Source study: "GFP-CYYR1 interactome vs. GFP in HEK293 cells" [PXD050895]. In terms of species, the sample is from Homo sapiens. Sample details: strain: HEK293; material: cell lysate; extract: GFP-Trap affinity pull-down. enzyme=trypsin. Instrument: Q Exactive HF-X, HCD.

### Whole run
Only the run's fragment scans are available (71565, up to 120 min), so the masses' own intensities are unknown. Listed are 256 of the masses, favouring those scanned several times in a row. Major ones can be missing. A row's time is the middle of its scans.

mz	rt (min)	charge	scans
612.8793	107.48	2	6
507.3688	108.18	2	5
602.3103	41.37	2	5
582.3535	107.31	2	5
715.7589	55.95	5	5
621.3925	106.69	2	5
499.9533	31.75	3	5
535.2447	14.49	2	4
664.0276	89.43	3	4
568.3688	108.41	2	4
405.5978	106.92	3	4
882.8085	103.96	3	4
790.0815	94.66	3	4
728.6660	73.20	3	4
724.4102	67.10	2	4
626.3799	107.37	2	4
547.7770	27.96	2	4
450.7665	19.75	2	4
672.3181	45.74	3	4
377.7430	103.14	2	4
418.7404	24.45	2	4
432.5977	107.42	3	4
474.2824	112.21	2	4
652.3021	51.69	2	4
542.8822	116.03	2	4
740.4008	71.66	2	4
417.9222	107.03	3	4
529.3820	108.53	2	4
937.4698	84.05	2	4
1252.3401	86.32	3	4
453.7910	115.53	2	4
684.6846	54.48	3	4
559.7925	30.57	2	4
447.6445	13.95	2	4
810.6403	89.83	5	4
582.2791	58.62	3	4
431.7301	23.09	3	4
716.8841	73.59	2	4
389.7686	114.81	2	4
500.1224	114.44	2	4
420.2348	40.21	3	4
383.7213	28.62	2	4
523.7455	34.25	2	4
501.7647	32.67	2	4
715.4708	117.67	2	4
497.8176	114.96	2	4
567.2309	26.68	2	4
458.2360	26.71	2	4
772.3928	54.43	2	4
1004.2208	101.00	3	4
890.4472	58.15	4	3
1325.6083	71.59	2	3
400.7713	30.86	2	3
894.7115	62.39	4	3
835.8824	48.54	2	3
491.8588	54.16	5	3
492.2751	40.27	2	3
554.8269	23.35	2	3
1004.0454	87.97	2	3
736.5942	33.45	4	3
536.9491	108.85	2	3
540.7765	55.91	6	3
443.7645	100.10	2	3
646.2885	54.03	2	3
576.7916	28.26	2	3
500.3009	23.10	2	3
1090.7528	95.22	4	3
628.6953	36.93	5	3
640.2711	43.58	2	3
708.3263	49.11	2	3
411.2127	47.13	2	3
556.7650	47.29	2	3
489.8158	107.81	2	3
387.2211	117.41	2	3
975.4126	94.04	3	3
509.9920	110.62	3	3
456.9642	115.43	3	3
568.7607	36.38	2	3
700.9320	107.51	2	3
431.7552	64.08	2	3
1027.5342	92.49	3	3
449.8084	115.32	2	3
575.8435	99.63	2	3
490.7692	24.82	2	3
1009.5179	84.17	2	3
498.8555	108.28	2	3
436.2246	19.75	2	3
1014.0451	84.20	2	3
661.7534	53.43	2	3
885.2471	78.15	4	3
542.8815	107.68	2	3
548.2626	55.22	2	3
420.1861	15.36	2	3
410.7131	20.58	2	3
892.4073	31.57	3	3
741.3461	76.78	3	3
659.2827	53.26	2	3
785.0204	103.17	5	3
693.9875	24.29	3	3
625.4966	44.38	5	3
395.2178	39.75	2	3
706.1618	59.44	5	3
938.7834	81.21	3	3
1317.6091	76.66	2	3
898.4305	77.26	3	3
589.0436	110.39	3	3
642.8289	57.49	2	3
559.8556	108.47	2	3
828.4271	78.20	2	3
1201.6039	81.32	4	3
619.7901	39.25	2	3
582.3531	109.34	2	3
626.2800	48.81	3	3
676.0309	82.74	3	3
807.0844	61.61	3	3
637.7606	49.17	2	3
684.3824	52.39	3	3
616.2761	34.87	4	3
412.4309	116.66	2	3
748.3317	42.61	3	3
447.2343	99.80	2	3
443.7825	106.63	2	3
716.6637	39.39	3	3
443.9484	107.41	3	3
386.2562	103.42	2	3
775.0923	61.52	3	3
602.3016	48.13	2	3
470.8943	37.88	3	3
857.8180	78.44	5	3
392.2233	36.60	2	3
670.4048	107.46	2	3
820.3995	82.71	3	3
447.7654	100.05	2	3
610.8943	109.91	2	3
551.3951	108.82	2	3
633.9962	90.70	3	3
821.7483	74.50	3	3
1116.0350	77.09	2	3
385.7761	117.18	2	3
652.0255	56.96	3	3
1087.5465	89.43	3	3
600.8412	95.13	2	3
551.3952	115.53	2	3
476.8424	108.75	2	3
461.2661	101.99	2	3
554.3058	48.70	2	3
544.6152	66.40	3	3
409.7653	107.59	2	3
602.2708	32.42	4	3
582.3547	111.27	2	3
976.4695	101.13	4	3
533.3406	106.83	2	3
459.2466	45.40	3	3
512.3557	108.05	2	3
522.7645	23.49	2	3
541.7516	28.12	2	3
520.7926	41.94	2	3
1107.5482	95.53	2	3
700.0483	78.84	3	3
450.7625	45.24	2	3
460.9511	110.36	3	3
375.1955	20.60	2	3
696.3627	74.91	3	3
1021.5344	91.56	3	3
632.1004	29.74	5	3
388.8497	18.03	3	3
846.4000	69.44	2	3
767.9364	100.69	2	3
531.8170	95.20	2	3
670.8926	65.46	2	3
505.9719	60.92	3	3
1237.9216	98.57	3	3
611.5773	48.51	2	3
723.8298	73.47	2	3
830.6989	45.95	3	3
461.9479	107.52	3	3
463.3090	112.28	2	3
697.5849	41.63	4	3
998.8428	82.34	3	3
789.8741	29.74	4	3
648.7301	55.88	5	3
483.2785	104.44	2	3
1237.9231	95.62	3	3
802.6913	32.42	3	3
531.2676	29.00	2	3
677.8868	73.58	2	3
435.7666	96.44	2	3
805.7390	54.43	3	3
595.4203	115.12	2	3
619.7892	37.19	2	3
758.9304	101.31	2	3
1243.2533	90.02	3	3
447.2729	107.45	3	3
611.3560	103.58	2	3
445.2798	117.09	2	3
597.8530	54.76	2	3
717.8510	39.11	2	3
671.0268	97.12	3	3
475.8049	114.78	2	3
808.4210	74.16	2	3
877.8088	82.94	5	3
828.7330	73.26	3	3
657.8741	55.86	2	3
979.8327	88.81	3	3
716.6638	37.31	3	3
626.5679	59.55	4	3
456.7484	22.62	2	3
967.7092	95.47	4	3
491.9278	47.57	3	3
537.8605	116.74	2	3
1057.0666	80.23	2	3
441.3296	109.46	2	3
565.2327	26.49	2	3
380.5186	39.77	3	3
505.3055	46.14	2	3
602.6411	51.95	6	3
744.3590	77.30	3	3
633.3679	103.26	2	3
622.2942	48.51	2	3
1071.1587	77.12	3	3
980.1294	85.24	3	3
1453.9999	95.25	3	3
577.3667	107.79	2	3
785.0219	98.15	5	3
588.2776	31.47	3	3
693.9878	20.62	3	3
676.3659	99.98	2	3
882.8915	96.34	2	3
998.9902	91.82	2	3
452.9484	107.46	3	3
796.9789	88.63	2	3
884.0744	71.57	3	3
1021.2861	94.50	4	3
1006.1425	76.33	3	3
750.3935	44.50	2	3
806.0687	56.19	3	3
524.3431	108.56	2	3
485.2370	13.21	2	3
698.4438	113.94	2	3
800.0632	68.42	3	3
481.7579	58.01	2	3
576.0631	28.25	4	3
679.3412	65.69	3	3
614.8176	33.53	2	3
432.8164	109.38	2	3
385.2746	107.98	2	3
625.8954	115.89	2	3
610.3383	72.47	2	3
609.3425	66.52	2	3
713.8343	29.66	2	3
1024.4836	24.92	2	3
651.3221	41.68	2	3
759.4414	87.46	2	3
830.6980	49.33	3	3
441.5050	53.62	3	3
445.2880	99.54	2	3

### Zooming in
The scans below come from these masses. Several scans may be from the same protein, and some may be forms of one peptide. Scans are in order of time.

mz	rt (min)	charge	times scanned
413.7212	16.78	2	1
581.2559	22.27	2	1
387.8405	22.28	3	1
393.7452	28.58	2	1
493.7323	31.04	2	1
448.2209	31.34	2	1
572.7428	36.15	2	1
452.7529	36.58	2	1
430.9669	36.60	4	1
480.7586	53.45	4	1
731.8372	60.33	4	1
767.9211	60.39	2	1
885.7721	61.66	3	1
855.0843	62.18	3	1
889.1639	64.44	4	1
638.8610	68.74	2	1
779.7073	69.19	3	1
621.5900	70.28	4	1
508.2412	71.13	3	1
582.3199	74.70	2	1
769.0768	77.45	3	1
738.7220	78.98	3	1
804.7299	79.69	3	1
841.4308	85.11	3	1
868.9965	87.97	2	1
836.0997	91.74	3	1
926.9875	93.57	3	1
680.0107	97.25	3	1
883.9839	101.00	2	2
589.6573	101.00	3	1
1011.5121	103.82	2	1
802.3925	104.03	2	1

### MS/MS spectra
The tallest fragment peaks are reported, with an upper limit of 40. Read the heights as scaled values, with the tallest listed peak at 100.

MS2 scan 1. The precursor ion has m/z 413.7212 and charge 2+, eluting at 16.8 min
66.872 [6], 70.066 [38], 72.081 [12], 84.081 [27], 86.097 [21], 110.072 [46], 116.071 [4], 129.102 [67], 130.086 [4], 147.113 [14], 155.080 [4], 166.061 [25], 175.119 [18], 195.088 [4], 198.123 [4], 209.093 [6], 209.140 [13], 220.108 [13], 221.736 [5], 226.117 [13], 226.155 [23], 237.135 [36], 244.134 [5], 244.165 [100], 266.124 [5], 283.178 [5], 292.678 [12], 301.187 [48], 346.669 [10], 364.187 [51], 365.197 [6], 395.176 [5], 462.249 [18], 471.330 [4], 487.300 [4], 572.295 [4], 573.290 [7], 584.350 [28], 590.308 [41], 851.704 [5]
Fragment matches:
| m/z | ion |
|---|---|
| 175.12 | y1 +R |
| 462.25 | y4 +GMV |
| 590.31 | y5 +Q |
| 364.19 | y6 2+ +H |
| 237.14 | b2 +VH |
| 365.20 | b3 +Q |
| 209.14 | a2 |
| 72.08 | immonium V |
| 110.07 | immonium H |
Assignment: VHQGMVR, probability 0.98
Source protein: Isoaspartyl peptidase/L-asparaginase (ASRGL1, Q7L266)

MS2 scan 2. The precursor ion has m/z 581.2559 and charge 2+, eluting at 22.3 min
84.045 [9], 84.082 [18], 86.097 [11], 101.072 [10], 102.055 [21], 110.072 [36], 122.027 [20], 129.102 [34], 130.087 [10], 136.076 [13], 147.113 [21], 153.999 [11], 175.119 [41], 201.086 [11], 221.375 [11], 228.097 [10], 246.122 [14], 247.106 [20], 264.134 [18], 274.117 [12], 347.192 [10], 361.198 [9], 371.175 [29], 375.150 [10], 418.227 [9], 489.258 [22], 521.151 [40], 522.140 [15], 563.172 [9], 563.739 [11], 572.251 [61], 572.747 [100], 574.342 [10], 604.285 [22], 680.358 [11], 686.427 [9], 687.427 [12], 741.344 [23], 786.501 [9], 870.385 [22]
Fragment matches:
| m/z | ion |
|---|---|
| 175.12 | y1 +R |
| 361.20 | y2 +W |
| 489.26 | y3 +Q |
| 604.29 | y4 +D |
| 741.34 | y5 +H |
| 371.18 | y5 2+ |
| 870.39 | y6 +E |
| 274.12 | b2-H2O |
| 101.07 | a1 |
| 264.13 | a2 |
| 572.25 | parent-H2O 2+ |
| 572.75 | parent-NH3 2+ |
| 84.05 | immonium E-H2O |
| 102.06 | immonium E |
| 110.07 | immonium H |
| 136.08 | immonium Y |
Assignment: QYEHDQWR, probability 0.99
Source protein: Constitutive coactivator of peroxisome proliferator-activated receptor gamma (FAM120B, Q96EK7)

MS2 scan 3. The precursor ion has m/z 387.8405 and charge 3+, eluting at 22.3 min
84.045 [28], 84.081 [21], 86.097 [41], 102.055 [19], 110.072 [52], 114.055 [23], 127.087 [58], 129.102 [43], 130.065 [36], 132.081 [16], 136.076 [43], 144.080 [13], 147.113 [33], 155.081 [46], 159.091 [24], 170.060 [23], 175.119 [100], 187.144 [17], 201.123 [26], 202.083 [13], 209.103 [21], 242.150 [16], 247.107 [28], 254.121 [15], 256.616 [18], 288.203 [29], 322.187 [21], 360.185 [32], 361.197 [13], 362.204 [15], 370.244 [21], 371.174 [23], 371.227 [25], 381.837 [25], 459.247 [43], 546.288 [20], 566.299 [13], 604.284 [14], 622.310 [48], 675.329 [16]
Same neutral mass as scan 2, at another charge and at about the same time. Recurring here: scan 2's y1, y2, y4 and y5 2+.
Fragment matches:
| m/z | ion |
|---|---|
| 175.12 | y1 +R |
| 361.20 | y2 +W |
| 604.28 | y4 +DQ |
| 371.17 | y5 2+ +H |
| 381.84 | parent-H2O 3+ |
| 84.05 | immonium E-H2O |
| 102.06 | immonium E |
| 110.07 | immonium H |
| 136.08 | immonium Y |
| 159.09 | immonium W |
Assignment: QYEHDQWR, probability 0.99
Source protein: Constitutive coactivator of peroxisome proliferator-activated receptor gamma (FAM120B, Q96EK7)

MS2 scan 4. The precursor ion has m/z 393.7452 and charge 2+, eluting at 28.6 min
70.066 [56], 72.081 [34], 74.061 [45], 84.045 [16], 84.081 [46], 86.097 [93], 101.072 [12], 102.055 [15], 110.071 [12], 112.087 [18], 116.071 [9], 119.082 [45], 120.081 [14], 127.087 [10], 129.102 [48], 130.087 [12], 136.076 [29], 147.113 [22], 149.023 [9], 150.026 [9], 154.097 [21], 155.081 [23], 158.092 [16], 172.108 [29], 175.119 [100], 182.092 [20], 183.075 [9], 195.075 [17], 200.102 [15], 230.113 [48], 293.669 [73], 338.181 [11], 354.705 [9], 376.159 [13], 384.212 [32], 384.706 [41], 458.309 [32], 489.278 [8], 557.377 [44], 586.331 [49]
Fragment matches:
| m/z | ion |
|---|---|
| 175.12 | y1 +R |
| 458.31 | y4 +AIV |
| 557.38 | y5 +V |
| 230.11 | b2 +TQ |
| 158.09 | y1-NH3 |
| 74.06 | a1 |
| 72.08 | immonium V |
| 84.05 | immonium Q-NH3 |
| 86.10 | immonium L/I |
| 101.07 | immonium Q |
| 112.09 | immonium R-NH3 |
Assignment: TQVAIVR, probability 0.90
Source protein: Exportin-5 (XPO5, Q9HAV4)

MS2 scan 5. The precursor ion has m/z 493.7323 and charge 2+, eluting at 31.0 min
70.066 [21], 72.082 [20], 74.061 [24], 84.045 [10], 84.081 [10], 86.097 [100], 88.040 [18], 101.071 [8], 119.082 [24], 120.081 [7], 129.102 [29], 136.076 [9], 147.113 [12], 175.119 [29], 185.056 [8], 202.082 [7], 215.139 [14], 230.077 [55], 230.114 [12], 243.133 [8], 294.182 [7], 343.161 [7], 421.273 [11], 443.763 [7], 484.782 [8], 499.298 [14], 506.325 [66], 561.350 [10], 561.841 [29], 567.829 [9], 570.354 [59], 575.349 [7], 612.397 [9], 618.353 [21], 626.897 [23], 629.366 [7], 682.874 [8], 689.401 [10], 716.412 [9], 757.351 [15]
Fragment matches:
| m/z | ion |
|---|---|
| 147.11 | y1 +K |
| 294.18 | y2 +F |
| 757.35 | y6 |
| 230.11 | b2 +TQ |
| 129.10 | y1-H2O |
| 74.06 | a1 |
| 84.05 | immonium Q-NH3 |
| 84.08 | immonium K-NH3 |
| 88.04 | immonium D |
| 101.07 | immonium Q |
| 120.08 | immonium F |
| 136.08 | immonium Y |
Assignment: TQANDYFK, probability 0.90
Source protein: Serine/threonine-protein phosphatase 5 (PPP5C, P53041)

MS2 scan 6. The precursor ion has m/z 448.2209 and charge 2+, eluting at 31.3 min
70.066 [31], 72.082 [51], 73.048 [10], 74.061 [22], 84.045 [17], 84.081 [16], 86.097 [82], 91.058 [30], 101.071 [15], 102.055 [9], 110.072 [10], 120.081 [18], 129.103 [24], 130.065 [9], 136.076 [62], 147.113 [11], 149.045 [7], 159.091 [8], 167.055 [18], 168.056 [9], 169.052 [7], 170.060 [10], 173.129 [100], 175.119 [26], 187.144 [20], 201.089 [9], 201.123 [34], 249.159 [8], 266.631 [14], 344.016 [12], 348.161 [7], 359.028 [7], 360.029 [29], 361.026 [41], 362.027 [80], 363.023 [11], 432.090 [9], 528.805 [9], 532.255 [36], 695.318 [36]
Fragment matches:
| m/z | ion |
|---|---|
| 175.12 | y1 +R |
| 532.26 | y4 +PME |
| 266.63 | y4 2+ |
| 695.32 | y5 +Y |
| 348.16 | y5 2+ |
| 201.12 | b2 +TV |
| 74.06 | a1 |
| 173.13 | a2 |
| 70.07 | immonium P |
| 72.08 | immonium V |
| 84.05 | immonium E-H2O |
| 102.06 | immonium E |
| 136.08 | immonium Y |
Assignment: TVYPMER, probability 0.90
Source protein: LIM domain and actin-binding protein 1 (LIMA1, Q9UHB6) (or a close relative)

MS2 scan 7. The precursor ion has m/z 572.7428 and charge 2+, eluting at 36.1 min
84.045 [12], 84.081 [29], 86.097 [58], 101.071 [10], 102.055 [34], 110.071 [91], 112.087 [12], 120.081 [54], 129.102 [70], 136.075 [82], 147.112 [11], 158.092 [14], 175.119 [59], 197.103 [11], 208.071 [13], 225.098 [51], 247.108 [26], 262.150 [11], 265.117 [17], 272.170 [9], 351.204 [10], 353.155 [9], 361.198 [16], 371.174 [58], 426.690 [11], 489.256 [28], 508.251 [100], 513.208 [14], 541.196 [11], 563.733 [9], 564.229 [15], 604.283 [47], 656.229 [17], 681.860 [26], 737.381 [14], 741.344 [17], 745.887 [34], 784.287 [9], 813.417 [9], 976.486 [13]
Against scan 2, this peptide measures about 17.03 Da lighter. The peaks in common include that scan's y1, y2, y3, y4, y5 and y5 2+.
Fragment matches:
| m/z | ion |
|---|---|
| 175.12 | y1 +R |
| 361.20 | y2 +W |
| 489.26 | y3 +Q |
| 604.28 | y4 +D |
| 741.34 | y5 +H |
| 371.17 | y5 2+ |
| 656.23 | b5 |
| 784.29 | b6 +Q |
| 158.09 | y1-NH3 |
| 426.69 | y6-H2O 2+ |
| 84.05 | a1 |
| 247.11 | a2 |
| 563.73 | parent-H2O 2+ |
| 564.23 | parent-NH3 2+ |
| 101.07 | immonium Q |
| 102.06 | immonium E |
| 110.07 | immonium H |
| 112.09 | immonium R-NH3 |
| 136.08 | immonium Y |
Assignment: (-17.03)-QYEHDQWR, probability 0.99
Source protein: Constitutive coactivator of peroxisome proliferator-activated receptor gamma (FAM120B, Q96EK7)

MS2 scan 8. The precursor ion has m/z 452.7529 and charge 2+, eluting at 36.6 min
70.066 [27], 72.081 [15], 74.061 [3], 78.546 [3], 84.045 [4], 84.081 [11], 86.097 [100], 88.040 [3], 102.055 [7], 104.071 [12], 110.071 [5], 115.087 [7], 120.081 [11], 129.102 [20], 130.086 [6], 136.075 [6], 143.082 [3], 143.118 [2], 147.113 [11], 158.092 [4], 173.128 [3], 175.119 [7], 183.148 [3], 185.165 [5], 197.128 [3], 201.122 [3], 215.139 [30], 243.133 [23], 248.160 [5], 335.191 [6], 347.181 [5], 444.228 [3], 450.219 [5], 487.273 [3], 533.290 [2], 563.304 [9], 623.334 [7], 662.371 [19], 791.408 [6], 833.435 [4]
Fragment matches:
| m/z | ion |
|---|---|
| 147.11 | y1 +K |
| 248.16 | y2 +T |
| 335.19 | y3 +S |
| 450.22 | y4 +D |
| 563.30 | y5 +L |
| 662.37 | y6 +V |
| 791.41 | y7 +E |
| 243.13 | b2 +LE |
| 129.10 | y1-H2O |
| 130.09 | y1-NH3 |
| 215.14 | a2 |
| 72.08 | immonium V |
| 74.06 | immonium T |
| 84.05 | immonium E-H2O |
| 84.08 | immonium K-NH3 |
| 86.10 | immonium L/I |
| 88.04 | immonium D |
| 102.06 | immonium E |
Assignment: LEVLDSTK, probability 0.99
Source protein: Cytochrome b-c1 complex subunit Rieske, mitochondrial (UQCRFS1, P47985) (or a close relative)

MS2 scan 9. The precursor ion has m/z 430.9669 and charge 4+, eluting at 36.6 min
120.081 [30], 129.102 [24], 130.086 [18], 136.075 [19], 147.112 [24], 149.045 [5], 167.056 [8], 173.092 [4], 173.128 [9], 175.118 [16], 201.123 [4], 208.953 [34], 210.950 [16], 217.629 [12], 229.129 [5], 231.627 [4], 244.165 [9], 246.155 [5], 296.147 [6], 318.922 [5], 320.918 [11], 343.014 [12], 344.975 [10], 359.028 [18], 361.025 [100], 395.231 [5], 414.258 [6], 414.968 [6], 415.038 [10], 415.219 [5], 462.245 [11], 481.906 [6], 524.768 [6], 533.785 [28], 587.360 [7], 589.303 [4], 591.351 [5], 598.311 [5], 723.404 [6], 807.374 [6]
Fragment matches:
| m/z | ion |
|---|---|
| 147.11 | y1 +K |
| 533.79 | y9 2+ |
| 598.31 | y10 2+ +E |
| 129.10 | y1-H2O |
| 130.09 | y1-NH3 |
| 589.30 | y10-H2O 2+ |
| 462.25 | b4-CH4SO |
| 414.97 | parent-CH4SO 4+ |
| 120.08 | immonium F |
| 136.08 | immonium Y |
| 415.22 | parent-CH4SO 4+ isotope |
Assignment: M(+15.99)LQHEPDRAFYGLK, probability 0.60 / something else, probability 0.40
Source protein: Protein pelota homolog (PELO, Q9BRX2), if the peptide is right

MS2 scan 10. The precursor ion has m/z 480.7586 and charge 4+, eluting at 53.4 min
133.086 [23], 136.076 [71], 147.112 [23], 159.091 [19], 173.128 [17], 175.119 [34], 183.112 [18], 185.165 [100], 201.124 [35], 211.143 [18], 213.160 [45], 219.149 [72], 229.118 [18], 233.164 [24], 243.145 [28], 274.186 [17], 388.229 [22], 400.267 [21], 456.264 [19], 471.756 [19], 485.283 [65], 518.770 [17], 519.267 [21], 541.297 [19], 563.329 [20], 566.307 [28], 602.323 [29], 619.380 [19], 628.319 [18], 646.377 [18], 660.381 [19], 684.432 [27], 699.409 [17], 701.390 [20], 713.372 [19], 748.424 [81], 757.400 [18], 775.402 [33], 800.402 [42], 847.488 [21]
Fragment matches:
| m/z | ion |
|---|---|
| 147.11 | y1 +K |
| 566.31 | y6 |
| 713.37 | y7 +F |
| 800.40 | y8 +S |
| 219.15 | a2 |
| 136.08 | immonium Y |
Assignment: FVEVGRVAYVSFGPHAGK, probability 0.60 / something else, probability 0.40
Source protein: Large ribosomal subunit protein eL14 (RPL14, P50914), if the peptide is right

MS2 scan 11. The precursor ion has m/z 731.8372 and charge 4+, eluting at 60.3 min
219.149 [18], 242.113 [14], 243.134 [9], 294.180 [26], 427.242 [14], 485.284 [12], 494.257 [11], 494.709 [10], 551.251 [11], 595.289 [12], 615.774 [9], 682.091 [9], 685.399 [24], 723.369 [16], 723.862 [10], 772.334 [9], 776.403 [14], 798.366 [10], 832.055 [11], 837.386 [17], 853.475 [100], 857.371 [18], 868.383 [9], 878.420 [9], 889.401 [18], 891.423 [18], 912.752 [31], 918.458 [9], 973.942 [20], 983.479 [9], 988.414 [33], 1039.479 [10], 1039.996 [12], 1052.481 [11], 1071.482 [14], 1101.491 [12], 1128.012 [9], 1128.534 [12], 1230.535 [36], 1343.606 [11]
Fragment matches:
| m/z | ion |
|---|---|
| 294.18 | y2 +FK |
| 494.26 | y4 +AE |
| 595.29 | y14 3+ |
| 1071.48 | y18 2+ |
| 1128.01 | y19 2+ +L |
| 912.75 | y24 3+ |
| 1039.48 | y18-CH4SO 2+ |
| 242.11 | b3-H2O |
Assignment: STAGDTHLGGEDFDNRM(+15.99)VNHFIAEFK, probability 0.60 / something else, probability 0.40
Source protein: Heat shock cognate 71 kDa protein (HSPA8, P11142), if the peptide is right
Another precursor seems to contribute: ARQQDEEMLELPAPAEVAAK/3 at m/z 732.70, with y9 853.48, b7 857.37, b8 988.41, b9 1101.49, b10 1230.54

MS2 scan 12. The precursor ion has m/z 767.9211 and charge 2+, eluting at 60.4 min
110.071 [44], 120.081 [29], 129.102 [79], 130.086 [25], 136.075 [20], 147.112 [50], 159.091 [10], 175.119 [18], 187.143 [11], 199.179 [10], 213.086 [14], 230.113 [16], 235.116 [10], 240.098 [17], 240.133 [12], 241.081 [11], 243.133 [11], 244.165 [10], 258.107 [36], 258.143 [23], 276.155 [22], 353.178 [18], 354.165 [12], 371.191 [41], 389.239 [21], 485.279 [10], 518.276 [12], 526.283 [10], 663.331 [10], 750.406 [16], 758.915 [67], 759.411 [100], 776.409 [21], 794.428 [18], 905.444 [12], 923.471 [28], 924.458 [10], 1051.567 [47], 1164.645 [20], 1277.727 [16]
Fragment matches:
| m/z | ion |
|---|---|
| 147.11 | y1 +K |
| 276.16 | y2 +E |
| 389.24 | y3 +L |
| 518.28 | y4 +E |
| 794.43 | y6 +YL |
| 923.47 | y7 +E |
| 1051.57 | y8 +K |
| 526.28 | y8 2+ |
| 1164.65 | y9 +I |
| 1277.73 | y10 +L |
| 258.11 | b2 +QE |
| 371.19 | b3 +L |
| 129.10 | y1-H2O |
| 130.09 | y1-NH3 |
| 258.14 | y2-H2O |
| 776.41 | y6-H2O |
| 240.10 | b2-H2O |
| 241.08 | b2-NH3 |
| 353.18 | b3-H2O |
| 354.17 | b3-NH3 |
| 230.11 | a2 |
| 758.92 | parent-H2O 2+ |
| 759.41 | parent-NH3 2+ |
| 243.13 | internal EL |
| 136.08 | immonium Y |
Assignment: QELIKEYLELEK, probability 0.99
Source protein: Protein HEXIM1 (HEXIM1, O94992)

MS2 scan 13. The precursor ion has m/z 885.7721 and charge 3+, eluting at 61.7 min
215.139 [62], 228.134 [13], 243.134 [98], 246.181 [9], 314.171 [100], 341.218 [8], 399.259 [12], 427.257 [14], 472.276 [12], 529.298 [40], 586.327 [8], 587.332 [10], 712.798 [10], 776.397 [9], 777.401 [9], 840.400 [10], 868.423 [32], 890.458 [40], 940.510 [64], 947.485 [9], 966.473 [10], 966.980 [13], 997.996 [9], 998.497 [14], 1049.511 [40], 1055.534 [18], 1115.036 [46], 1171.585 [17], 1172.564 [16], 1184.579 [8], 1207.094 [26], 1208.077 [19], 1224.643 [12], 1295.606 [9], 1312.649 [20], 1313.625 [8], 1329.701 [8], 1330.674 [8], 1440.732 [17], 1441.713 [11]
Fragment matches:
| m/z | ion |
|---|---|
| 246.18 | y2 +VK |
| 472.28 | y4 +PE |
| 529.30 | y5 +G |
| 940.51 | y9 |
| 1055.53 | y10 +D |
| 1184.58 | y11 +E |
| 1312.65 | y12 +Q |
| 1440.73 | y13 +K |
| 890.46 | y16 2+ +PEI |
| 947.49 | y17 2+ +N |
| 998.00 | y18 2+ +T |
| 1049.51 | y19 2+ +C |
| 1115.04 | y20 2+ +M |
| 1171.59 | y21 2+ +L |
| 1207.09 | y22 2+ +A |
| 243.13 | b2 +LE |
| 314.17 | b3 +A |
| 427.26 | b4 +L |
| 1295.61 | y12-NH3 |
| 215.14 | a2 |
| 399.26 | a4 |
| 998.50 | y18 2+ isotope |
Assignment: LEALMCTNPEIKQEDPTNVGPEVK, probability 0.99
Source protein: Constitutive coactivator of peroxisome proliferator-activated receptor gamma (FAM120B, Q96EK7)

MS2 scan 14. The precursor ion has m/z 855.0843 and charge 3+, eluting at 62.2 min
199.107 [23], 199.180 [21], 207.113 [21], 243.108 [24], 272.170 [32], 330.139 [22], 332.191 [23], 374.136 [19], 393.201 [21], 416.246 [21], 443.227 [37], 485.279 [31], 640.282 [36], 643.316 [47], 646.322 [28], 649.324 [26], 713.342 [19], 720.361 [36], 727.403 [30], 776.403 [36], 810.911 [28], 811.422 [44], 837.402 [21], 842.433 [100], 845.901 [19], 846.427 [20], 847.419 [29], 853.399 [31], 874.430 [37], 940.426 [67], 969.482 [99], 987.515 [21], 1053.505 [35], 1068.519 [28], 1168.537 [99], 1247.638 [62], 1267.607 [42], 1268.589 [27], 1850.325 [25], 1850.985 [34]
Fragment matches:
| m/z | ion |
|---|---|
| 646.32 | y6 |
| 874.43 | y8 +DI |
| 987.52 | y9 +L |
| 1247.64 | y11 +PY |
| 1168.54 | y21 2+ |
| 727.40 | b7 |
| 842.43 | b8 +D |
| 1068.52 | b10 +PE |
| 443.23 | y4-H2O |
| 374.14 | internal PEM(+15.99) |
Assignment: RAAETVVDPEM(+15.99)TPYLDIANQTGR, probability 0.90
Source protein: NEDD8 ultimate buster 1 (NUB1, Q9Y5A7)

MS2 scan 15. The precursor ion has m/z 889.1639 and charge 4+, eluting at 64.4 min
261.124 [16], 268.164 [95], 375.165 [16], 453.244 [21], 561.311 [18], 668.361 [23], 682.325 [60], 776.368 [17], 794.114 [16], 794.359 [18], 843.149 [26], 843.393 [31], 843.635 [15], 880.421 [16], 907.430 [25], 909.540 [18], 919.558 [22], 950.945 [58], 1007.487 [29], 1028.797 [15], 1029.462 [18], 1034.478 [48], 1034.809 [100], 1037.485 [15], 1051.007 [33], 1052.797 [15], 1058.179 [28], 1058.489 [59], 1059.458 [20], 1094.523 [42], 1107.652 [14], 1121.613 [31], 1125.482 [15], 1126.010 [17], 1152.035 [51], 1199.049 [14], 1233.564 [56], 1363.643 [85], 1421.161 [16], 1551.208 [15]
Fragment matches:
| m/z | ion |
|---|---|
| 668.36 | y6 |
| 909.54 | y8 +LK |
| 1121.61 | y10 +PD |
| 561.31 | y10 2+ |
| 880.42 | y15 2+ |
| 1199.05 | y20 2+ |
| 1421.16 | y24 2+ |
| 1551.21 | y26 2+ +PY |
| 1034.48 | y26 3+ |
| 453.24 | b5 |
| 1034.81 | y26 3+ isotope |
Assignment: GQPVAPYNTTQFLM(+15.99)DDHDQEEPDLKTGLYSK, probability 0.60 / something else, probability 0.40
Source protein: Protein HEXIM1 (HEXIM1, O94992), if the peptide is right

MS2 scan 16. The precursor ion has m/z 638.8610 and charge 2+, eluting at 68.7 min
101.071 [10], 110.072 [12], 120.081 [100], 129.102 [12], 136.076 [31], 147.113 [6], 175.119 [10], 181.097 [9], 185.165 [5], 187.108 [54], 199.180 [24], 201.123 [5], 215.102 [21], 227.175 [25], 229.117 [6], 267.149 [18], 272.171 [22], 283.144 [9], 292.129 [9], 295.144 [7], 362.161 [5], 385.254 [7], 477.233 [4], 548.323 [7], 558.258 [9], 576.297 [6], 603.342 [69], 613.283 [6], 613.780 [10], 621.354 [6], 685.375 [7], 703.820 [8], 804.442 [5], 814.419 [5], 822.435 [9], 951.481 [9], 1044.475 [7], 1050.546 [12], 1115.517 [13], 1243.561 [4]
Fragment matches:
| m/z | ion |
|---|---|
| 147.11 | y1 +K |
| 477.23 | y4 +DSQ |
| 576.30 | y5 +V |
| 822.44 | y7 +FV |
| 951.48 | y8 +E |
| 1050.55 | y9 +V |
| 227.18 | b2 +IL |
| 129.10 | y1-H2O |
| 199.18 | a2 |
| 101.07 | immonium Q |
| 120.08 | immonium F |
Assignment: ILVEFVVDSQK, probability 0.99
Source protein: Outer kinetochore KNL1 complex subunit ZWINT (ZWINT, O95229)
Another precursor seems to contribute: DVFFYQADDEHYIPR/3 at m/z 638.96, with y1 175.12, b2 215.10, y2 272.17, y3 385.25, y5 685.38, y6 814.42, y8 1044.48, y9 1115.52, y10 1243.56

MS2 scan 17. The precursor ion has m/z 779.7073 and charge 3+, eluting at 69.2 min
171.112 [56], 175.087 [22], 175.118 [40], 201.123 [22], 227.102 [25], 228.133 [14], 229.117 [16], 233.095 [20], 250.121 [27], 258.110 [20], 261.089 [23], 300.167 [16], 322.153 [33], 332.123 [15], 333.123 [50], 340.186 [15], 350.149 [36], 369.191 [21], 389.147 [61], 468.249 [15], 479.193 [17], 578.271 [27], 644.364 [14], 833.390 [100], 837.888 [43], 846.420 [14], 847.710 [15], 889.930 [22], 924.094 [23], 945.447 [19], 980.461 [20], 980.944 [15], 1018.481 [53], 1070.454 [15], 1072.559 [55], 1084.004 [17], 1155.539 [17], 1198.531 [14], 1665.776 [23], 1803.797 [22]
Fragment matches:
| m/z | ion |
|---|---|
| 250.12 | y2 +CK |
| 1070.45 | y9 |
| 1198.53 | y10 +K |
| 1665.78 | y14 |
| 833.39 | y14 2+ |
| 889.93 | y15 2+ +I |
| 1018.48 | y17 2+ +EQ |
| 1084.00 | y18 2+ +M |
| 171.11 | b2 +AV |
| 233.10 | y2-NH3 |
| 945.45 | y16-NH3 2+ |
| 340.19 | internal IPE |
| 389.15 | internal MEQ |
Assignment: AVMEQIPEIQKDSLDQFDCK, probability 0.90
Source protein: Exportin-5 (XPO5, Q9HAV4)

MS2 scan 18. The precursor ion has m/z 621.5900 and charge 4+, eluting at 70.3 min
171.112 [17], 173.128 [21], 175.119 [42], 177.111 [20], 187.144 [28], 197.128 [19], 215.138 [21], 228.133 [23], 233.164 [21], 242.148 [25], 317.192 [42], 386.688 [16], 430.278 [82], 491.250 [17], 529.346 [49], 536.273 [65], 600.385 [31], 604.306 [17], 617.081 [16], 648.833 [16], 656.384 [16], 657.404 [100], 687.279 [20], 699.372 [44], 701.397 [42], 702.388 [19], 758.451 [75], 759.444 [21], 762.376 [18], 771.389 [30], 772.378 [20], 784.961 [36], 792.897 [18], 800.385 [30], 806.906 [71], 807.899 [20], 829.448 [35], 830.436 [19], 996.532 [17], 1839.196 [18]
Fragment matches:
| m/z | ion |
|---|---|
| 175.12 | y1 +R |
| 317.19 | y3 +AA |
| 430.28 | y4 +L |
| 529.35 | y5 +V |
| 600.39 | y6 +A |
| 657.40 | y7 +G |
| 758.45 | y8 +T |
| 699.37 | b6 |
| 648.83 | b11 2+ |
| 771.39 | b14 2+ +TSG |
| 806.91 | b15 2+ +A |
| 762.38 | b14-H2O 2+ |
| 617.08 | parent-H2O 4+ |
| 171.11 | internal AV |
| 187.14 | internal IT-CO |
| 197.13 | internal IT-H2O |
| 215.14 | internal IT |
| 228.13 | internal GAV |
| 242.15 | internal GAL |
Assignment: LRGKEDPWNSITSGALTGAVLAAR, probability 0.90
Source protein: Mitochondrial import inner membrane translocase subunit Tim17-B (TIMM17B, O60830)

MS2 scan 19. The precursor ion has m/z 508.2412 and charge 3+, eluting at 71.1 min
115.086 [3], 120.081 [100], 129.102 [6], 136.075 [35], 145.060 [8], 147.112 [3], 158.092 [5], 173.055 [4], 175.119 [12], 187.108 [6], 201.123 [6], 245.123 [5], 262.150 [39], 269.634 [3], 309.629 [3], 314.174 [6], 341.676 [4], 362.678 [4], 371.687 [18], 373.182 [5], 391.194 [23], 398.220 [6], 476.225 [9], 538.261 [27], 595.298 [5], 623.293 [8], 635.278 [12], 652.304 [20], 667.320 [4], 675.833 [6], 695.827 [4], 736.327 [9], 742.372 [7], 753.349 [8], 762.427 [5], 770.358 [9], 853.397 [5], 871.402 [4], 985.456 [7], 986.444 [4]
Fragment matches:
| m/z | ion |
|---|---|
| 175.12 | y1 +R |
| 262.15 | y2 +S |
| 391.19 | y3 +E |
| 538.26 | y4 +F |
| 269.63 | y4 2+ |
| 652.30 | y5 +N |
| 753.35 | y6 +T |
| 675.83 | y10 2+ |
| 173.06 | b2 +DG |
| 476.23 | b4 +FR |
| 623.29 | b5 +F |
| 770.36 | b6 +F |
| 871.40 | b7 +T |
| 985.46 | b8 +N |
| 158.09 | y1-NH3 |
| 245.12 | y2-NH3 |
| 373.18 | y3-H2O |
| 635.28 | y5-NH3 |
| 736.33 | y6-NH3 |
| 667.32 | y10-NH3 2+ |
| 695.83 | y11-NH3 2+ |
| 853.40 | b7-H2O |
| 145.06 | a2 |
| 595.30 | a5 |
| 120.08 | immonium F |
Assignment: DGFRFFTNFESR, probability 0.99
Source protein: Pyridoxine-5'-phosphate oxidase (PNPO, Q9NVS9)

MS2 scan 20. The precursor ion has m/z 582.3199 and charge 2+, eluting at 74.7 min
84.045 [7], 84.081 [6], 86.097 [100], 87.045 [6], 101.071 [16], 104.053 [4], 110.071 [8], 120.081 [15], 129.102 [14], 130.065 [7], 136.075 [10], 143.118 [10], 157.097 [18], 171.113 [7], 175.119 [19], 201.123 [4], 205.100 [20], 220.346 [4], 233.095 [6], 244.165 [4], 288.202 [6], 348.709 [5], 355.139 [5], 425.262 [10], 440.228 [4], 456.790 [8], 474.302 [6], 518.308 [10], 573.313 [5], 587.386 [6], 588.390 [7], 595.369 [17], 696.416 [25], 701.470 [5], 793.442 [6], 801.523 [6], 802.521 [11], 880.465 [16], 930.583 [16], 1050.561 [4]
Fragment matches:
| m/z | ion |
|---|---|
| 175.12 | y1 +R |
| 288.20 | y2 +L |
| 425.26 | y3 +H |
| 595.37 | y5 +GI |
| 696.42 | y6 +T |
| 348.71 | y6 2+ |
| 355.14 | b3 +(-17.03)-QWG |
| 84.05 | a1 |
| 573.31 | parent-H2O 2+ |
| 143.12 | internal GL-CO |
| 171.11 | internal GL |
| 86.10 | immonium L/I |
| 101.07 | immonium Q |
| 110.07 | immonium H |
Assignment: (-17.03)-QWGLTGIHLR, probability 0.99
Source protein: Chromodomain-helicase-DNA-binding protein 1-like (CHD1L, Q86WJ1)

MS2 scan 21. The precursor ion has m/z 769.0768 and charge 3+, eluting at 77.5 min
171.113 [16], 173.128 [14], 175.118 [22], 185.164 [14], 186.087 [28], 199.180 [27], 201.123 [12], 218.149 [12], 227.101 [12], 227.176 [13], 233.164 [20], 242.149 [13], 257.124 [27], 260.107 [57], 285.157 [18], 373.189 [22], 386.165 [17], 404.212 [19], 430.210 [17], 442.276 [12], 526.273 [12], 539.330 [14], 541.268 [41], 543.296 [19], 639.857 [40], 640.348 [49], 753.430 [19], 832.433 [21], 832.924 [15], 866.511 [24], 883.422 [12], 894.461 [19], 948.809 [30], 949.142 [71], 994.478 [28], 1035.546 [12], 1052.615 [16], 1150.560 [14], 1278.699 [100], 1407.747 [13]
Fragment matches:
| m/z | ion |
|---|---|
| 218.15 | y2 +AK |
| 404.21 | y4 +GE |
| 541.27 | y5 +H |
| 640.35 | y6 +V |
| 753.43 | y7 +L |
| 866.51 | y8 +L |
| 1052.62 | y10 +SV |
| 1278.70 | y12 +PE |
| 639.86 | y12 2+ |
| 1407.75 | y13 +E |
| 832.43 | y16 2+ +GQA |
| 171.11 | b2 +GI |
| 430.21 | b4 +MQ |
| 543.30 | b5 +L |
| 201.12 | y2-NH3 |
| 526.27 | b5-NH3 |
| 1035.55 | b20-H2O 2+ |
| 186.09 | internal GQ |
| 199.18 | internal LL-CO |
| 227.10 | internal EP |
| 227.18 | internal LL |
| 242.15 | internal QL |
| 257.12 | internal GQA |
| 260.11 | internal MQ |
| 285.16 | internal VGQ |
| 373.19 | internal IMQ |
| 386.17 | internal GQAE |
Assignment: GIMQLVGQAEPESVLLVHGEAK, probability 0.99
Source protein: Integrator complex subunit 11 (INTS11, Q5TA45)

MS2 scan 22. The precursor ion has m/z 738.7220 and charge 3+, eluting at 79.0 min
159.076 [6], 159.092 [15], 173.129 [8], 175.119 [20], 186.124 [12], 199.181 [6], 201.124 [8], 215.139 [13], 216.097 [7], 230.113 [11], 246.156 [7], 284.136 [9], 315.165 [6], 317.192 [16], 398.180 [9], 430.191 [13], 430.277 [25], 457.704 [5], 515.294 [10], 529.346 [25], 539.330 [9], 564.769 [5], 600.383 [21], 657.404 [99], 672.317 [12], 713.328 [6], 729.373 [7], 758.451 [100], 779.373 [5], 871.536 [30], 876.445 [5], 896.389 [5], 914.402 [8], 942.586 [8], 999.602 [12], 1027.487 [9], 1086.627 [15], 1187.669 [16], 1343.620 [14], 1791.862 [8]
Relative to scan 18, this peptide measures about 269.19 Da lighter. The peaks in common include that scan's y1, y3, y4, y5, y6, y7 and y8. Moved by the same mass, divided by the ion's charge: that scan's b6 to 430.19 (b4 here), b15 2+ to 672.32 (b13 2+ here).
Fragment matches:
| m/z | ion |
|---|---|
| 175.12 | y1 +R |
| 246.16 | y2 +A |
| 317.19 | y3 +A |
| 430.28 | y4 +L |
| 529.35 | y5 +V |
| 600.38 | y6 +A |
| 657.40 | y7 +G |
| 758.45 | y8 +T |
| 871.54 | y9 +L |
| 942.59 | y10 +A |
| 999.60 | y11 +G |
| 1086.63 | y12 +S |
| 1187.67 | y13 +T |
| 186.12 | b2 +GK |
| 315.17 | b3 +E |
| 430.19 | b4 +D |
| 713.33 | b6 +PW |
| 914.40 | b8 +NS |
| 457.70 | b8 2+ |
| 1027.49 | b9 +I |
| 564.77 | b10 2+ +T |
| 1343.62 | b13 +SGA |
| 672.32 | b13 2+ |
| 779.37 | b15 2+ +LT |
| 896.39 | b8-H2O |
| 159.08 | internal TG |
| 173.13 | internal SI-CO |
| 201.12 | internal SI |
| 215.14 | internal IT |
| 216.10 | internal SGA |
| 230.11 | internal TGA |
| 398.18 | internal PWN |
| 159.09 | immonium W |
Assignment: GKEDPWNSITSGALTGAVLAAR, probability 0.99
Source protein: Mitochondrial import inner membrane translocase subunit Tim17-B (TIMM17B, O60830)

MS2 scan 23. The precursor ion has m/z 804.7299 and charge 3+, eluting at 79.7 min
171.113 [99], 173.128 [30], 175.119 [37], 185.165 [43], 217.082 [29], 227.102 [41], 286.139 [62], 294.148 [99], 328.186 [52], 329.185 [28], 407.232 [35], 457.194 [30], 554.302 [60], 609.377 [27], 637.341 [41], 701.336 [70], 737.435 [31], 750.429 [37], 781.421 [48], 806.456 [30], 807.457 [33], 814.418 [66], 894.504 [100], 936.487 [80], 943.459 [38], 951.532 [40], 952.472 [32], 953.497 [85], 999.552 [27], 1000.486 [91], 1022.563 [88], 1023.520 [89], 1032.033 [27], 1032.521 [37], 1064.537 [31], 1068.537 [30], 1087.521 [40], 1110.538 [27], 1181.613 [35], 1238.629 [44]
Fragment matches:
| m/z | ion |
|---|---|
| 294.15 | y2 +M(+15.99)K |
| 407.23 | y3 +L |
| 554.30 | y4 +F |
| 701.34 | y5 +M(+15.99) |
| 814.42 | y6 +L |
| 943.46 | y7 +E |
| 1000.49 | y8 +G |
| 1087.52 | y9 +S |
| 171.11 | b2 +GL |
| 286.14 | b3 +D |
| 781.42 | b7 |
| 894.50 | b8 +I |
| 951.53 | b9 +G |
| 1022.56 | b10 +A |
| 1238.63 | b12 +TD |
| 637.34 | y5-CH4SO |
| 936.49 | y8-CH4SO |
| 1023.52 | y9-CH4SO |
| 217.08 | internal TD |
| 227.10 | internal PE |
Assignment: GLDPERIIGATDSSGELM(+15.99)FLM(+15.99)K, probability 0.99
Source protein: Chromobox protein homolog 3 (CBX3, Q13185)

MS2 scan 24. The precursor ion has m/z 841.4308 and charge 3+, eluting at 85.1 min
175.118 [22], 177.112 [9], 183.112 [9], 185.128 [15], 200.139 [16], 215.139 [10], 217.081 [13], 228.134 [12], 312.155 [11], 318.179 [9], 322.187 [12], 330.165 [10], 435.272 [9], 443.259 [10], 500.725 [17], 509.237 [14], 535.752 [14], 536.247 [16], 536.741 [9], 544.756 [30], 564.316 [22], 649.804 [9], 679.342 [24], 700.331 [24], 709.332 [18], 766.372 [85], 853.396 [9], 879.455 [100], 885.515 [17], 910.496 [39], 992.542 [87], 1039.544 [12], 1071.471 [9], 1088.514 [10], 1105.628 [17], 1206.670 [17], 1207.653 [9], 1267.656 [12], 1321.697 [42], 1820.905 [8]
Fragment matches:
| m/z | ion |
|---|---|
| 175.12 | y1 +R |
| 322.19 | y2 +F |
| 435.27 | y3 +L |
| 564.32 | y4 +E |
| 679.34 | y5 +D |
| 766.37 | y6 +S |
| 879.46 | y7 +I |
| 992.54 | y8 +L |
| 1105.63 | y9 +L |
| 1206.67 | y10 +T |
| 1321.70 | y11 +D |
| 228.13 | b2 +QV |
| 509.24 | b9 2+ |
| 1088.51 | b10 +A |
| 544.76 | b10 2+ |
| 709.33 | b13 2+ +IDT |
| 853.40 | b8-NH3 |
| 500.73 | b9-NH3 2+ |
| 1071.47 | b10-NH3 |
| 535.75 | b10-H2O 2+ |
| 536.25 | b10-NH3 2+ |
| 649.80 | b12-H2O 2+ |
| 700.33 | b13-H2O 2+ |
| 200.14 | a2 |
| 185.13 | internal AI |
| 215.14 | internal TL |
| 217.08 | internal DT |
| 312.16 | internal IDT-H2O |
| 330.17 | internal IDT |
Assignment: QVEKANEAM(+15.99)AIDTLLISDELFR, probability 0.99
Source protein: Protein pelota homolog (PELO, Q9BRX2)

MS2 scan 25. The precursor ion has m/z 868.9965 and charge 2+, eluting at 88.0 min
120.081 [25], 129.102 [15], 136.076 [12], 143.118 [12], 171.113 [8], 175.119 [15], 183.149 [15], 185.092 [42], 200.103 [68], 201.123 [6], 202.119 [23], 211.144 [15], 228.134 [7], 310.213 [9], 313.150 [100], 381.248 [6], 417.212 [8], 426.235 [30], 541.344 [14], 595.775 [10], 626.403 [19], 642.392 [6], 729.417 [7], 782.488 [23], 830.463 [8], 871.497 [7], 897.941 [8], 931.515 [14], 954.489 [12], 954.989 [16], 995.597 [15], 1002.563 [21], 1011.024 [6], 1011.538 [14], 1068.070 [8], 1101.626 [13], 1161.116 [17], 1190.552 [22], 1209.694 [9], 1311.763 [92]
Fragment matches:
| m/z | ion |
|---|---|
| 175.12 | y1 +R |
| 541.34 | y5 |
| 642.39 | y6 +T |
| 729.42 | y7 +S |
| 830.46 | y8 +T |
| 931.52 | y9 +T |
| 1002.56 | y10 +A |
| 1101.63 | y11 +V |
| 1311.76 | y13 +PI |
| 185.09 | b2 +(+42.01)-AA |
| 313.15 | b3 +Q |
| 426.24 | b4 +I |
| 143.12 | internal VA-CO |
| 171.11 | internal VA |
| 183.15 | internal IP-CO |
| 200.10 | internal AQ |
| 211.14 | internal IP |
| 310.21 | internal PIV |
| 381.25 | internal PIVA |
Assignment: (+42.01)-AAQIPIVATTSTPGIVR, probability 0.99
Source protein: INO80 complex subunit C (INO80C, Q6PI98)

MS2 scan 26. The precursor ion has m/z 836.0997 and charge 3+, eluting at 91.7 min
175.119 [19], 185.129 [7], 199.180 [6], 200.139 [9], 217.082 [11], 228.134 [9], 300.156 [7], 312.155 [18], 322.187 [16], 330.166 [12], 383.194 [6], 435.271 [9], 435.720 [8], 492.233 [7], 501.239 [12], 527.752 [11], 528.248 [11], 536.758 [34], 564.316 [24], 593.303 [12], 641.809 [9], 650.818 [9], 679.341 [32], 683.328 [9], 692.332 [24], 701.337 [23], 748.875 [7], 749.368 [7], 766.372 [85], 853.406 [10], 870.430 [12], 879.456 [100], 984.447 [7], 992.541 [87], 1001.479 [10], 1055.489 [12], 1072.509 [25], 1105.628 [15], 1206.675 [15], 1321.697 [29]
Against scan 24, this peptide measures about 15.99 Da lighter. Recurring here: that scan's y4, y5, y6, y7, y8, y9, y10 and y11. Moved by the same mass, divided by the ion's charge: that scan's b9 2+ to 501.24, b10 to 1072.51, b10 2+ to 536.76, b13 2+ to 701.34.
Fragment matches:
| m/z | ion |
|---|---|
| 175.12 | y1 +R |
| 322.19 | y2 +F |
| 435.27 | y3 +L |
| 564.32 | y4 +E |
| 679.34 | y5 +D |
| 766.37 | y6 +S |
| 879.46 | y7 +I |
| 992.54 | y8 +L |
| 1105.63 | y9 +L |
| 1206.68 | y10 +T |
| 1321.70 | y11 +D |
| 228.13 | b2 +QV |
| 870.43 | b8 |
| 435.72 | b8 2+ |
| 1001.48 | b9 +M |
| 501.24 | b9 2+ |
| 1072.51 | b10 +A |
| 536.76 | b10 2+ |
| 593.30 | b11 2+ +I |
| 650.82 | b12 2+ +D |
| 701.34 | b13 2+ +T |
| 853.41 | b8-NH3 |
| 984.45 | b9-NH3 |
| 492.23 | b9-H2O 2+ |
| 1055.49 | b10-NH3 |
| 527.75 | b10-H2O 2+ |
| 528.25 | b10-NH3 2+ |
| 641.81 | b12-H2O 2+ |
| 692.33 | b13-H2O 2+ |
| 748.88 | b14-H2O 2+ |
| 749.37 | b14-NH3 2+ |
| 200.14 | a2 |
| 185.13 | internal AI |
| 217.08 | internal DT |
| 300.16 | internal AID |
| 312.16 | internal IDT-H2O |
| 330.17 | internal IDT |
Assignment: QVEKANEAMAIDTLLISDELFR, probability 0.99
Source protein: Protein pelota homolog (PELO, Q9BRX2)

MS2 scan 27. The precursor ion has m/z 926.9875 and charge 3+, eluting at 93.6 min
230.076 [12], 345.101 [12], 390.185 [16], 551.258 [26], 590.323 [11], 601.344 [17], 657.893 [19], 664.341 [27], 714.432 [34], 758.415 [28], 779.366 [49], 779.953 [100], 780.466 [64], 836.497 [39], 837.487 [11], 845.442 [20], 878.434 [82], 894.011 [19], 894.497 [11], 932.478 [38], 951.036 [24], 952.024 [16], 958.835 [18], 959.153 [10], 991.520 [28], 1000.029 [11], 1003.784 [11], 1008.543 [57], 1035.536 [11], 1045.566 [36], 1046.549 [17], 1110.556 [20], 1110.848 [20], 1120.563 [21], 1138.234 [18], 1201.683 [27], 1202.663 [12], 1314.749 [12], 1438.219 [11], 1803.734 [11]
Fragment matches: nothing assigned
Assignment: unknown

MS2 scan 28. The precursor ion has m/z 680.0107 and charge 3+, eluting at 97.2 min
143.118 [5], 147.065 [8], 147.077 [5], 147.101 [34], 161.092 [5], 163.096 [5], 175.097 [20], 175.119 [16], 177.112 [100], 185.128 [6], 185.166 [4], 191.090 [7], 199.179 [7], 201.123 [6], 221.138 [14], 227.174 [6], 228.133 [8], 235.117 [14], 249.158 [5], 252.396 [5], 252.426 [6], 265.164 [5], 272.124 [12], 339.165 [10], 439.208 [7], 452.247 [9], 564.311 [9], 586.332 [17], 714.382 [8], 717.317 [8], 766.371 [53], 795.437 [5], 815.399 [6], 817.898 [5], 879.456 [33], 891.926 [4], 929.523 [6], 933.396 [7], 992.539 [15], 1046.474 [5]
Against scan 24, this peptide measures about 484.26 Da lighter. The peaks in common include that scan's y1, y4, y6, y7 and y8.
Fragment matches:
| m/z | ion |
|---|---|
| 175.12 | y1 +R |
| 564.31 | y4 +ELF |
| 766.37 | y6 +SD |
| 879.46 | y7 +I |
| 992.54 | y8 +L |
| 717.32 | b7 |
| 933.40 | b9 +DT |
| 1046.47 | b10 +L |
Assignment: ANEAM(+15.99)AIDTLLISDELFR, probability 0.90
Source protein: Protein pelota homolog (PELO, Q9BRX2)

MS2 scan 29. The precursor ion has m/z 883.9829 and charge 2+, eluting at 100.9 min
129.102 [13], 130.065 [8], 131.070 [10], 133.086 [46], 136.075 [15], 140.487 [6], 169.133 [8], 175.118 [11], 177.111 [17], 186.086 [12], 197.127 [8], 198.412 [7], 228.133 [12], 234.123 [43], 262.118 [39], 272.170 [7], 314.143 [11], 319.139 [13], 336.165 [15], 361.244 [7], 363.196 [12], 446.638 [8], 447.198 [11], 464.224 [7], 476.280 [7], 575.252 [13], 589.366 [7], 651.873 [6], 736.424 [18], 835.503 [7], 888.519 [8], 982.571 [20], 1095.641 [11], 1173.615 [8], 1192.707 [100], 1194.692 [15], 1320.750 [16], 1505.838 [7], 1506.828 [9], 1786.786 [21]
Fragment matches:
| m/z | ion |
|---|---|
| 175.12 | y1 +R |
| 363.20 | y3 +ST |
| 476.28 | y4 +L |
| 589.37 | y5 +L |
| 736.42 | y6 +F |
| 835.50 | y7 +V |
| 982.57 | y8 +F |
| 1095.64 | y9 +I |
| 1192.71 | y10 +P |
| 1320.75 | y11 +Q |
| 1505.84 | y13 +GQ |
| 262.12 | b2 +NF |
| 319.14 | b3 +G |
| 447.20 | b4 +Q |
| 575.25 | b5 +Q |
| 651.87 | y11-H2O 2+ |
| 234.12 | a2 |
| 186.09 | internal GQ |
| 314.14 | internal GQQ |
Assignment: NFGQQPIFVFLLSTR, probability 0.99
Source protein: Chromodomain-helicase-DNA-binding protein 1-like (CHD1L, Q86WJ1)

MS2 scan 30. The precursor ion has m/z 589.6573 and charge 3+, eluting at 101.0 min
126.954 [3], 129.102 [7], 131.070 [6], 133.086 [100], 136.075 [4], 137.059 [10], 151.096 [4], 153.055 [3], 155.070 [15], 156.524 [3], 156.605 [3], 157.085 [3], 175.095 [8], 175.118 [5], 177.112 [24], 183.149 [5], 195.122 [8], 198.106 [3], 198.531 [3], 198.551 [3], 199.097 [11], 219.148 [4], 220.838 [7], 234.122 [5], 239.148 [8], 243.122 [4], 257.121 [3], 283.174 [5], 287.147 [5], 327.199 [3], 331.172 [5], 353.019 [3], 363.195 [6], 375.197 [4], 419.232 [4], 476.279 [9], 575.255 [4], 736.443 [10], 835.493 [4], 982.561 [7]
The same neutral mass as scan 29, in a different charge state and at about the same time. The peaks in common include scan 29's b5, y1, y3, y4, y7 and y8.
Fragment matches:
| m/z | ion |
|---|---|
| 175.12 | y1 +R |
| 363.20 | y3 +ST |
| 476.28 | y4 +L |
| 736.44 | y6 +FL |
| 835.49 | y7 +V |
| 982.56 | y8 +F |
| 575.26 | b5 |
| 234.12 | a2 |
Assignment: NFGQQPIFVFLLSTR, probability 0.99
Source protein: Chromodomain-helicase-DNA-binding protein 1-like (CHD1L, Q86WJ1)

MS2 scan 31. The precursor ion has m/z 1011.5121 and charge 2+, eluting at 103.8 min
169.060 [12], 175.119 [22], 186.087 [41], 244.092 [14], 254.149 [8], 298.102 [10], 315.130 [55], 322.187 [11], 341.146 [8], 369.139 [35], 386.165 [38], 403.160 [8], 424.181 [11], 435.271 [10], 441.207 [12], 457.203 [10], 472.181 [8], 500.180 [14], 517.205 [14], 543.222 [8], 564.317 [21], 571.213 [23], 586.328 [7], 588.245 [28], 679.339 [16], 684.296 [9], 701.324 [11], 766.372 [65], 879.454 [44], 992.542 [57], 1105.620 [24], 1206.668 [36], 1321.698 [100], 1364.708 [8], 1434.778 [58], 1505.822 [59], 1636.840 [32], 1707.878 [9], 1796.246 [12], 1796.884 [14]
Relative to scan 28, this peptide measures about 16.00 Da lighter. Recurring here: scan 28's y1, y4, y6, y7 and y8. Shifted by that mass: scan 28's b7 to 701.32.
Fragment matches:
| m/z | ion |
|---|---|
| 175.12 | y1 +R |
| 322.19 | y2 +F |
| 435.27 | y3 +L |
| 564.32 | y4 +E |
| 679.34 | y5 +D |
| 766.37 | y6 +S |
| 879.45 | y7 +I |
| 992.54 | y8 +L |
| 1105.62 | y9 +L |
| 1206.67 | y10 +T |
| 1321.70 | y11 +D |
| 1434.78 | y12 +I |
| 1505.82 | y13 +A |
| 1636.84 | y14 +M |
| 1707.88 | y15 +A |
| 186.09 | b2 +AN |
| 315.13 | b3 +E |
| 386.17 | b4 +A |
| 517.21 | b5 +M |
| 588.25 | b6 +A |
| 701.32 | b7 +I |
| 169.06 | b2-NH3 |
| 298.10 | b3-NH3 |
| 369.14 | b4-NH3 |
| 500.18 | b5-NH3 |
| 571.21 | b6-NH3 |
| 684.30 | b7-NH3 |
| 244.09 | internal NE |
| 403.16 | internal EAMA |
Assignment: ANEAMAIDTLLISDELFR, probability 0.98
Source protein: Protein pelota homolog (PELO, Q9BRX2)

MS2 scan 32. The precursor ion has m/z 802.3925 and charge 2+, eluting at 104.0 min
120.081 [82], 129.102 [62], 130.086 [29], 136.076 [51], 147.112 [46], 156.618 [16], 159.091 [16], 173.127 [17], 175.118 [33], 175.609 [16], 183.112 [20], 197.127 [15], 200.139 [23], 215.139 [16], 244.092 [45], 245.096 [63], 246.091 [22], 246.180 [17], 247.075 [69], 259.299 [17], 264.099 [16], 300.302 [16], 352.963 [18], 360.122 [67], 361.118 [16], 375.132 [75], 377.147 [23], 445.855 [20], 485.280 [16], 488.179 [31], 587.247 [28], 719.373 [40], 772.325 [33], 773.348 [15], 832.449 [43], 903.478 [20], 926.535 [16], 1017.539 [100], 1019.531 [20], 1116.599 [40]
Fragment matches:
| m/z | ion |
|---|---|
| 147.11 | y1 +K |
| 246.18 | y2 +V |
| 719.37 | y6 |
| 832.45 | y7 +L |
| 1017.54 | y9 +NA |
| 1116.60 | y10 +V |
| 245.10 | b2 +(+42.01)-AM |
| 360.12 | b3 +D |
| 488.18 | b4 +Q |
| 587.25 | b5 +V |
| 772.33 | b7 +NA |
| 129.10 | y1-H2O |
| 130.09 | y1-NH3 |
| 244.09 | internal DQ |
| 247.08 | internal MD |
| 361.12 | internal CEQ |
| 375.13 | internal MDQ |
Assignment: (+42.01)-AMDQVNALCEQLVK, probability 0.99
Source protein: Exportin-5 (XPO5, Q9HAV4)

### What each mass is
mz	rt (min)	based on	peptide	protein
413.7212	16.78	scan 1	VHQGMVR	ASRGL1
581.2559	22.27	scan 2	QYEHDQWR	FAM120B
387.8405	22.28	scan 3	QYEHDQWR	FAM120B
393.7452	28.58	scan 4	TQVAIVR	XPO5
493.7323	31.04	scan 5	TQANDYFK	PPP5C
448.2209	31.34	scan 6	TVYPMER	LIMA1 (or a close relative)
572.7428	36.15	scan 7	(-17.03)-QYEHDQWR	FAM120B
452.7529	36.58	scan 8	LEVLDSTK	UQCRFS1 (or a close relative)
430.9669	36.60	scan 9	M(+15.99)LQHEPDRAFYGLK (uncertain)	PELO, if the peptide is right
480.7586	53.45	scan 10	FVEVGRVAYVSFGPHAGK (uncertain)	RPL14, if the peptide is right
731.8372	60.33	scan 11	STAGDTHLGGEDFDNRM(+15.99)VNHFIAEFK (uncertain)	HSPA8, if the peptide is right
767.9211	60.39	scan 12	QELIKEYLELEK	HEXIM1
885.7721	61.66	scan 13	LEALMCTNPEIKQEDPTNVGPEVK	FAM120B
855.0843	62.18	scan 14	RAAETVVDPEM(+15.99)TPYLDIANQTGR	NUB1
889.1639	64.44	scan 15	GQPVAPYNTTQFLM(+15.99)DDHDQEEPDLKTGLYSK (uncertain)	HEXIM1, if the peptide is right
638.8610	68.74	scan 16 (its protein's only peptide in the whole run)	ILVEFVVDSQK	ZWINT (rests on one peptide)
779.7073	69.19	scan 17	AVMEQIPEIQKDSLDQFDCK	XPO5
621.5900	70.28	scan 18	LRGKEDPWNSITSGALTGAVLAAR	TIMM17B
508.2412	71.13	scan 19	DGFRFFTNFESR	PNPO
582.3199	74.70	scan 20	(-17.03)-QWGLTGIHLR	CHD1L
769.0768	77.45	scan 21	GIMQLVGQAEPESVLLVHGEAK	INTS11
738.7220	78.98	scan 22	GKEDPWNSITSGALTGAVLAAR	TIMM17B
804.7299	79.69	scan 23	GLDPERIIGATDSSGELM(+15.99)FLM(+15.99)K	CBX3
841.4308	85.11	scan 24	QVEKANEAM(+15.99)AIDTLLISDELFR	PELO
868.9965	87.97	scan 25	(+42.01)-AAQIPIVATTSTPGIVR	INO80C
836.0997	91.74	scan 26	QVEKANEAMAIDTLLISDELFR	PELO
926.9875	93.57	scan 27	unassigned	-
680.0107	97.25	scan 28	ANEAM(+15.99)AIDTLLISDELFR	PELO
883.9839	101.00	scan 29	NFGQQPIFVFLLSTR	CHD1L
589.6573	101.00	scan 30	NFGQQPIFVFLLSTR	CHD1L
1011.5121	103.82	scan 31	ANEAMAIDTLLISDELFR	PELO
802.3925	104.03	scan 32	(+42.01)-AMDQVNALCEQLVK	XPO5

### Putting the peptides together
- Scans 2, 3, 7 and 13: 2 peptides of Constitutive coactivator of peroxisome proliferator-activated receptor gamma (FAM120B, Q96EK7). These scans cover residues 542-565 and 901-908 of its 910 residues.
- Scans 4, 17 and 32: 3 peptides of Exportin-5 (XPO5, Q9HAV4). These scans cover residues 2-15, 58-64 and 1113-1132 of its 1204 residues.
- Scans 18 and 22: 2 peptides of Mitochondrial import inner membrane translocase subunit Tim17-B (TIMM17B, O60830). These scans cover residues 83-106 of its 172 residues.
- Scans 20, 29 and 30: 2 peptides of Chromodomain-helicase-DNA-binding protein 1-like (CHD1L, Q86WJ1). These scans cover residues 38-47 and 408-422 of its 897 residues.
- Scans 24, 26, 28 and 31: 2 peptides of Protein pelota homolog (PELO, Q9BRX2). These scans cover residues 298-319 of its 385 residues. Scan 9 may belong here too.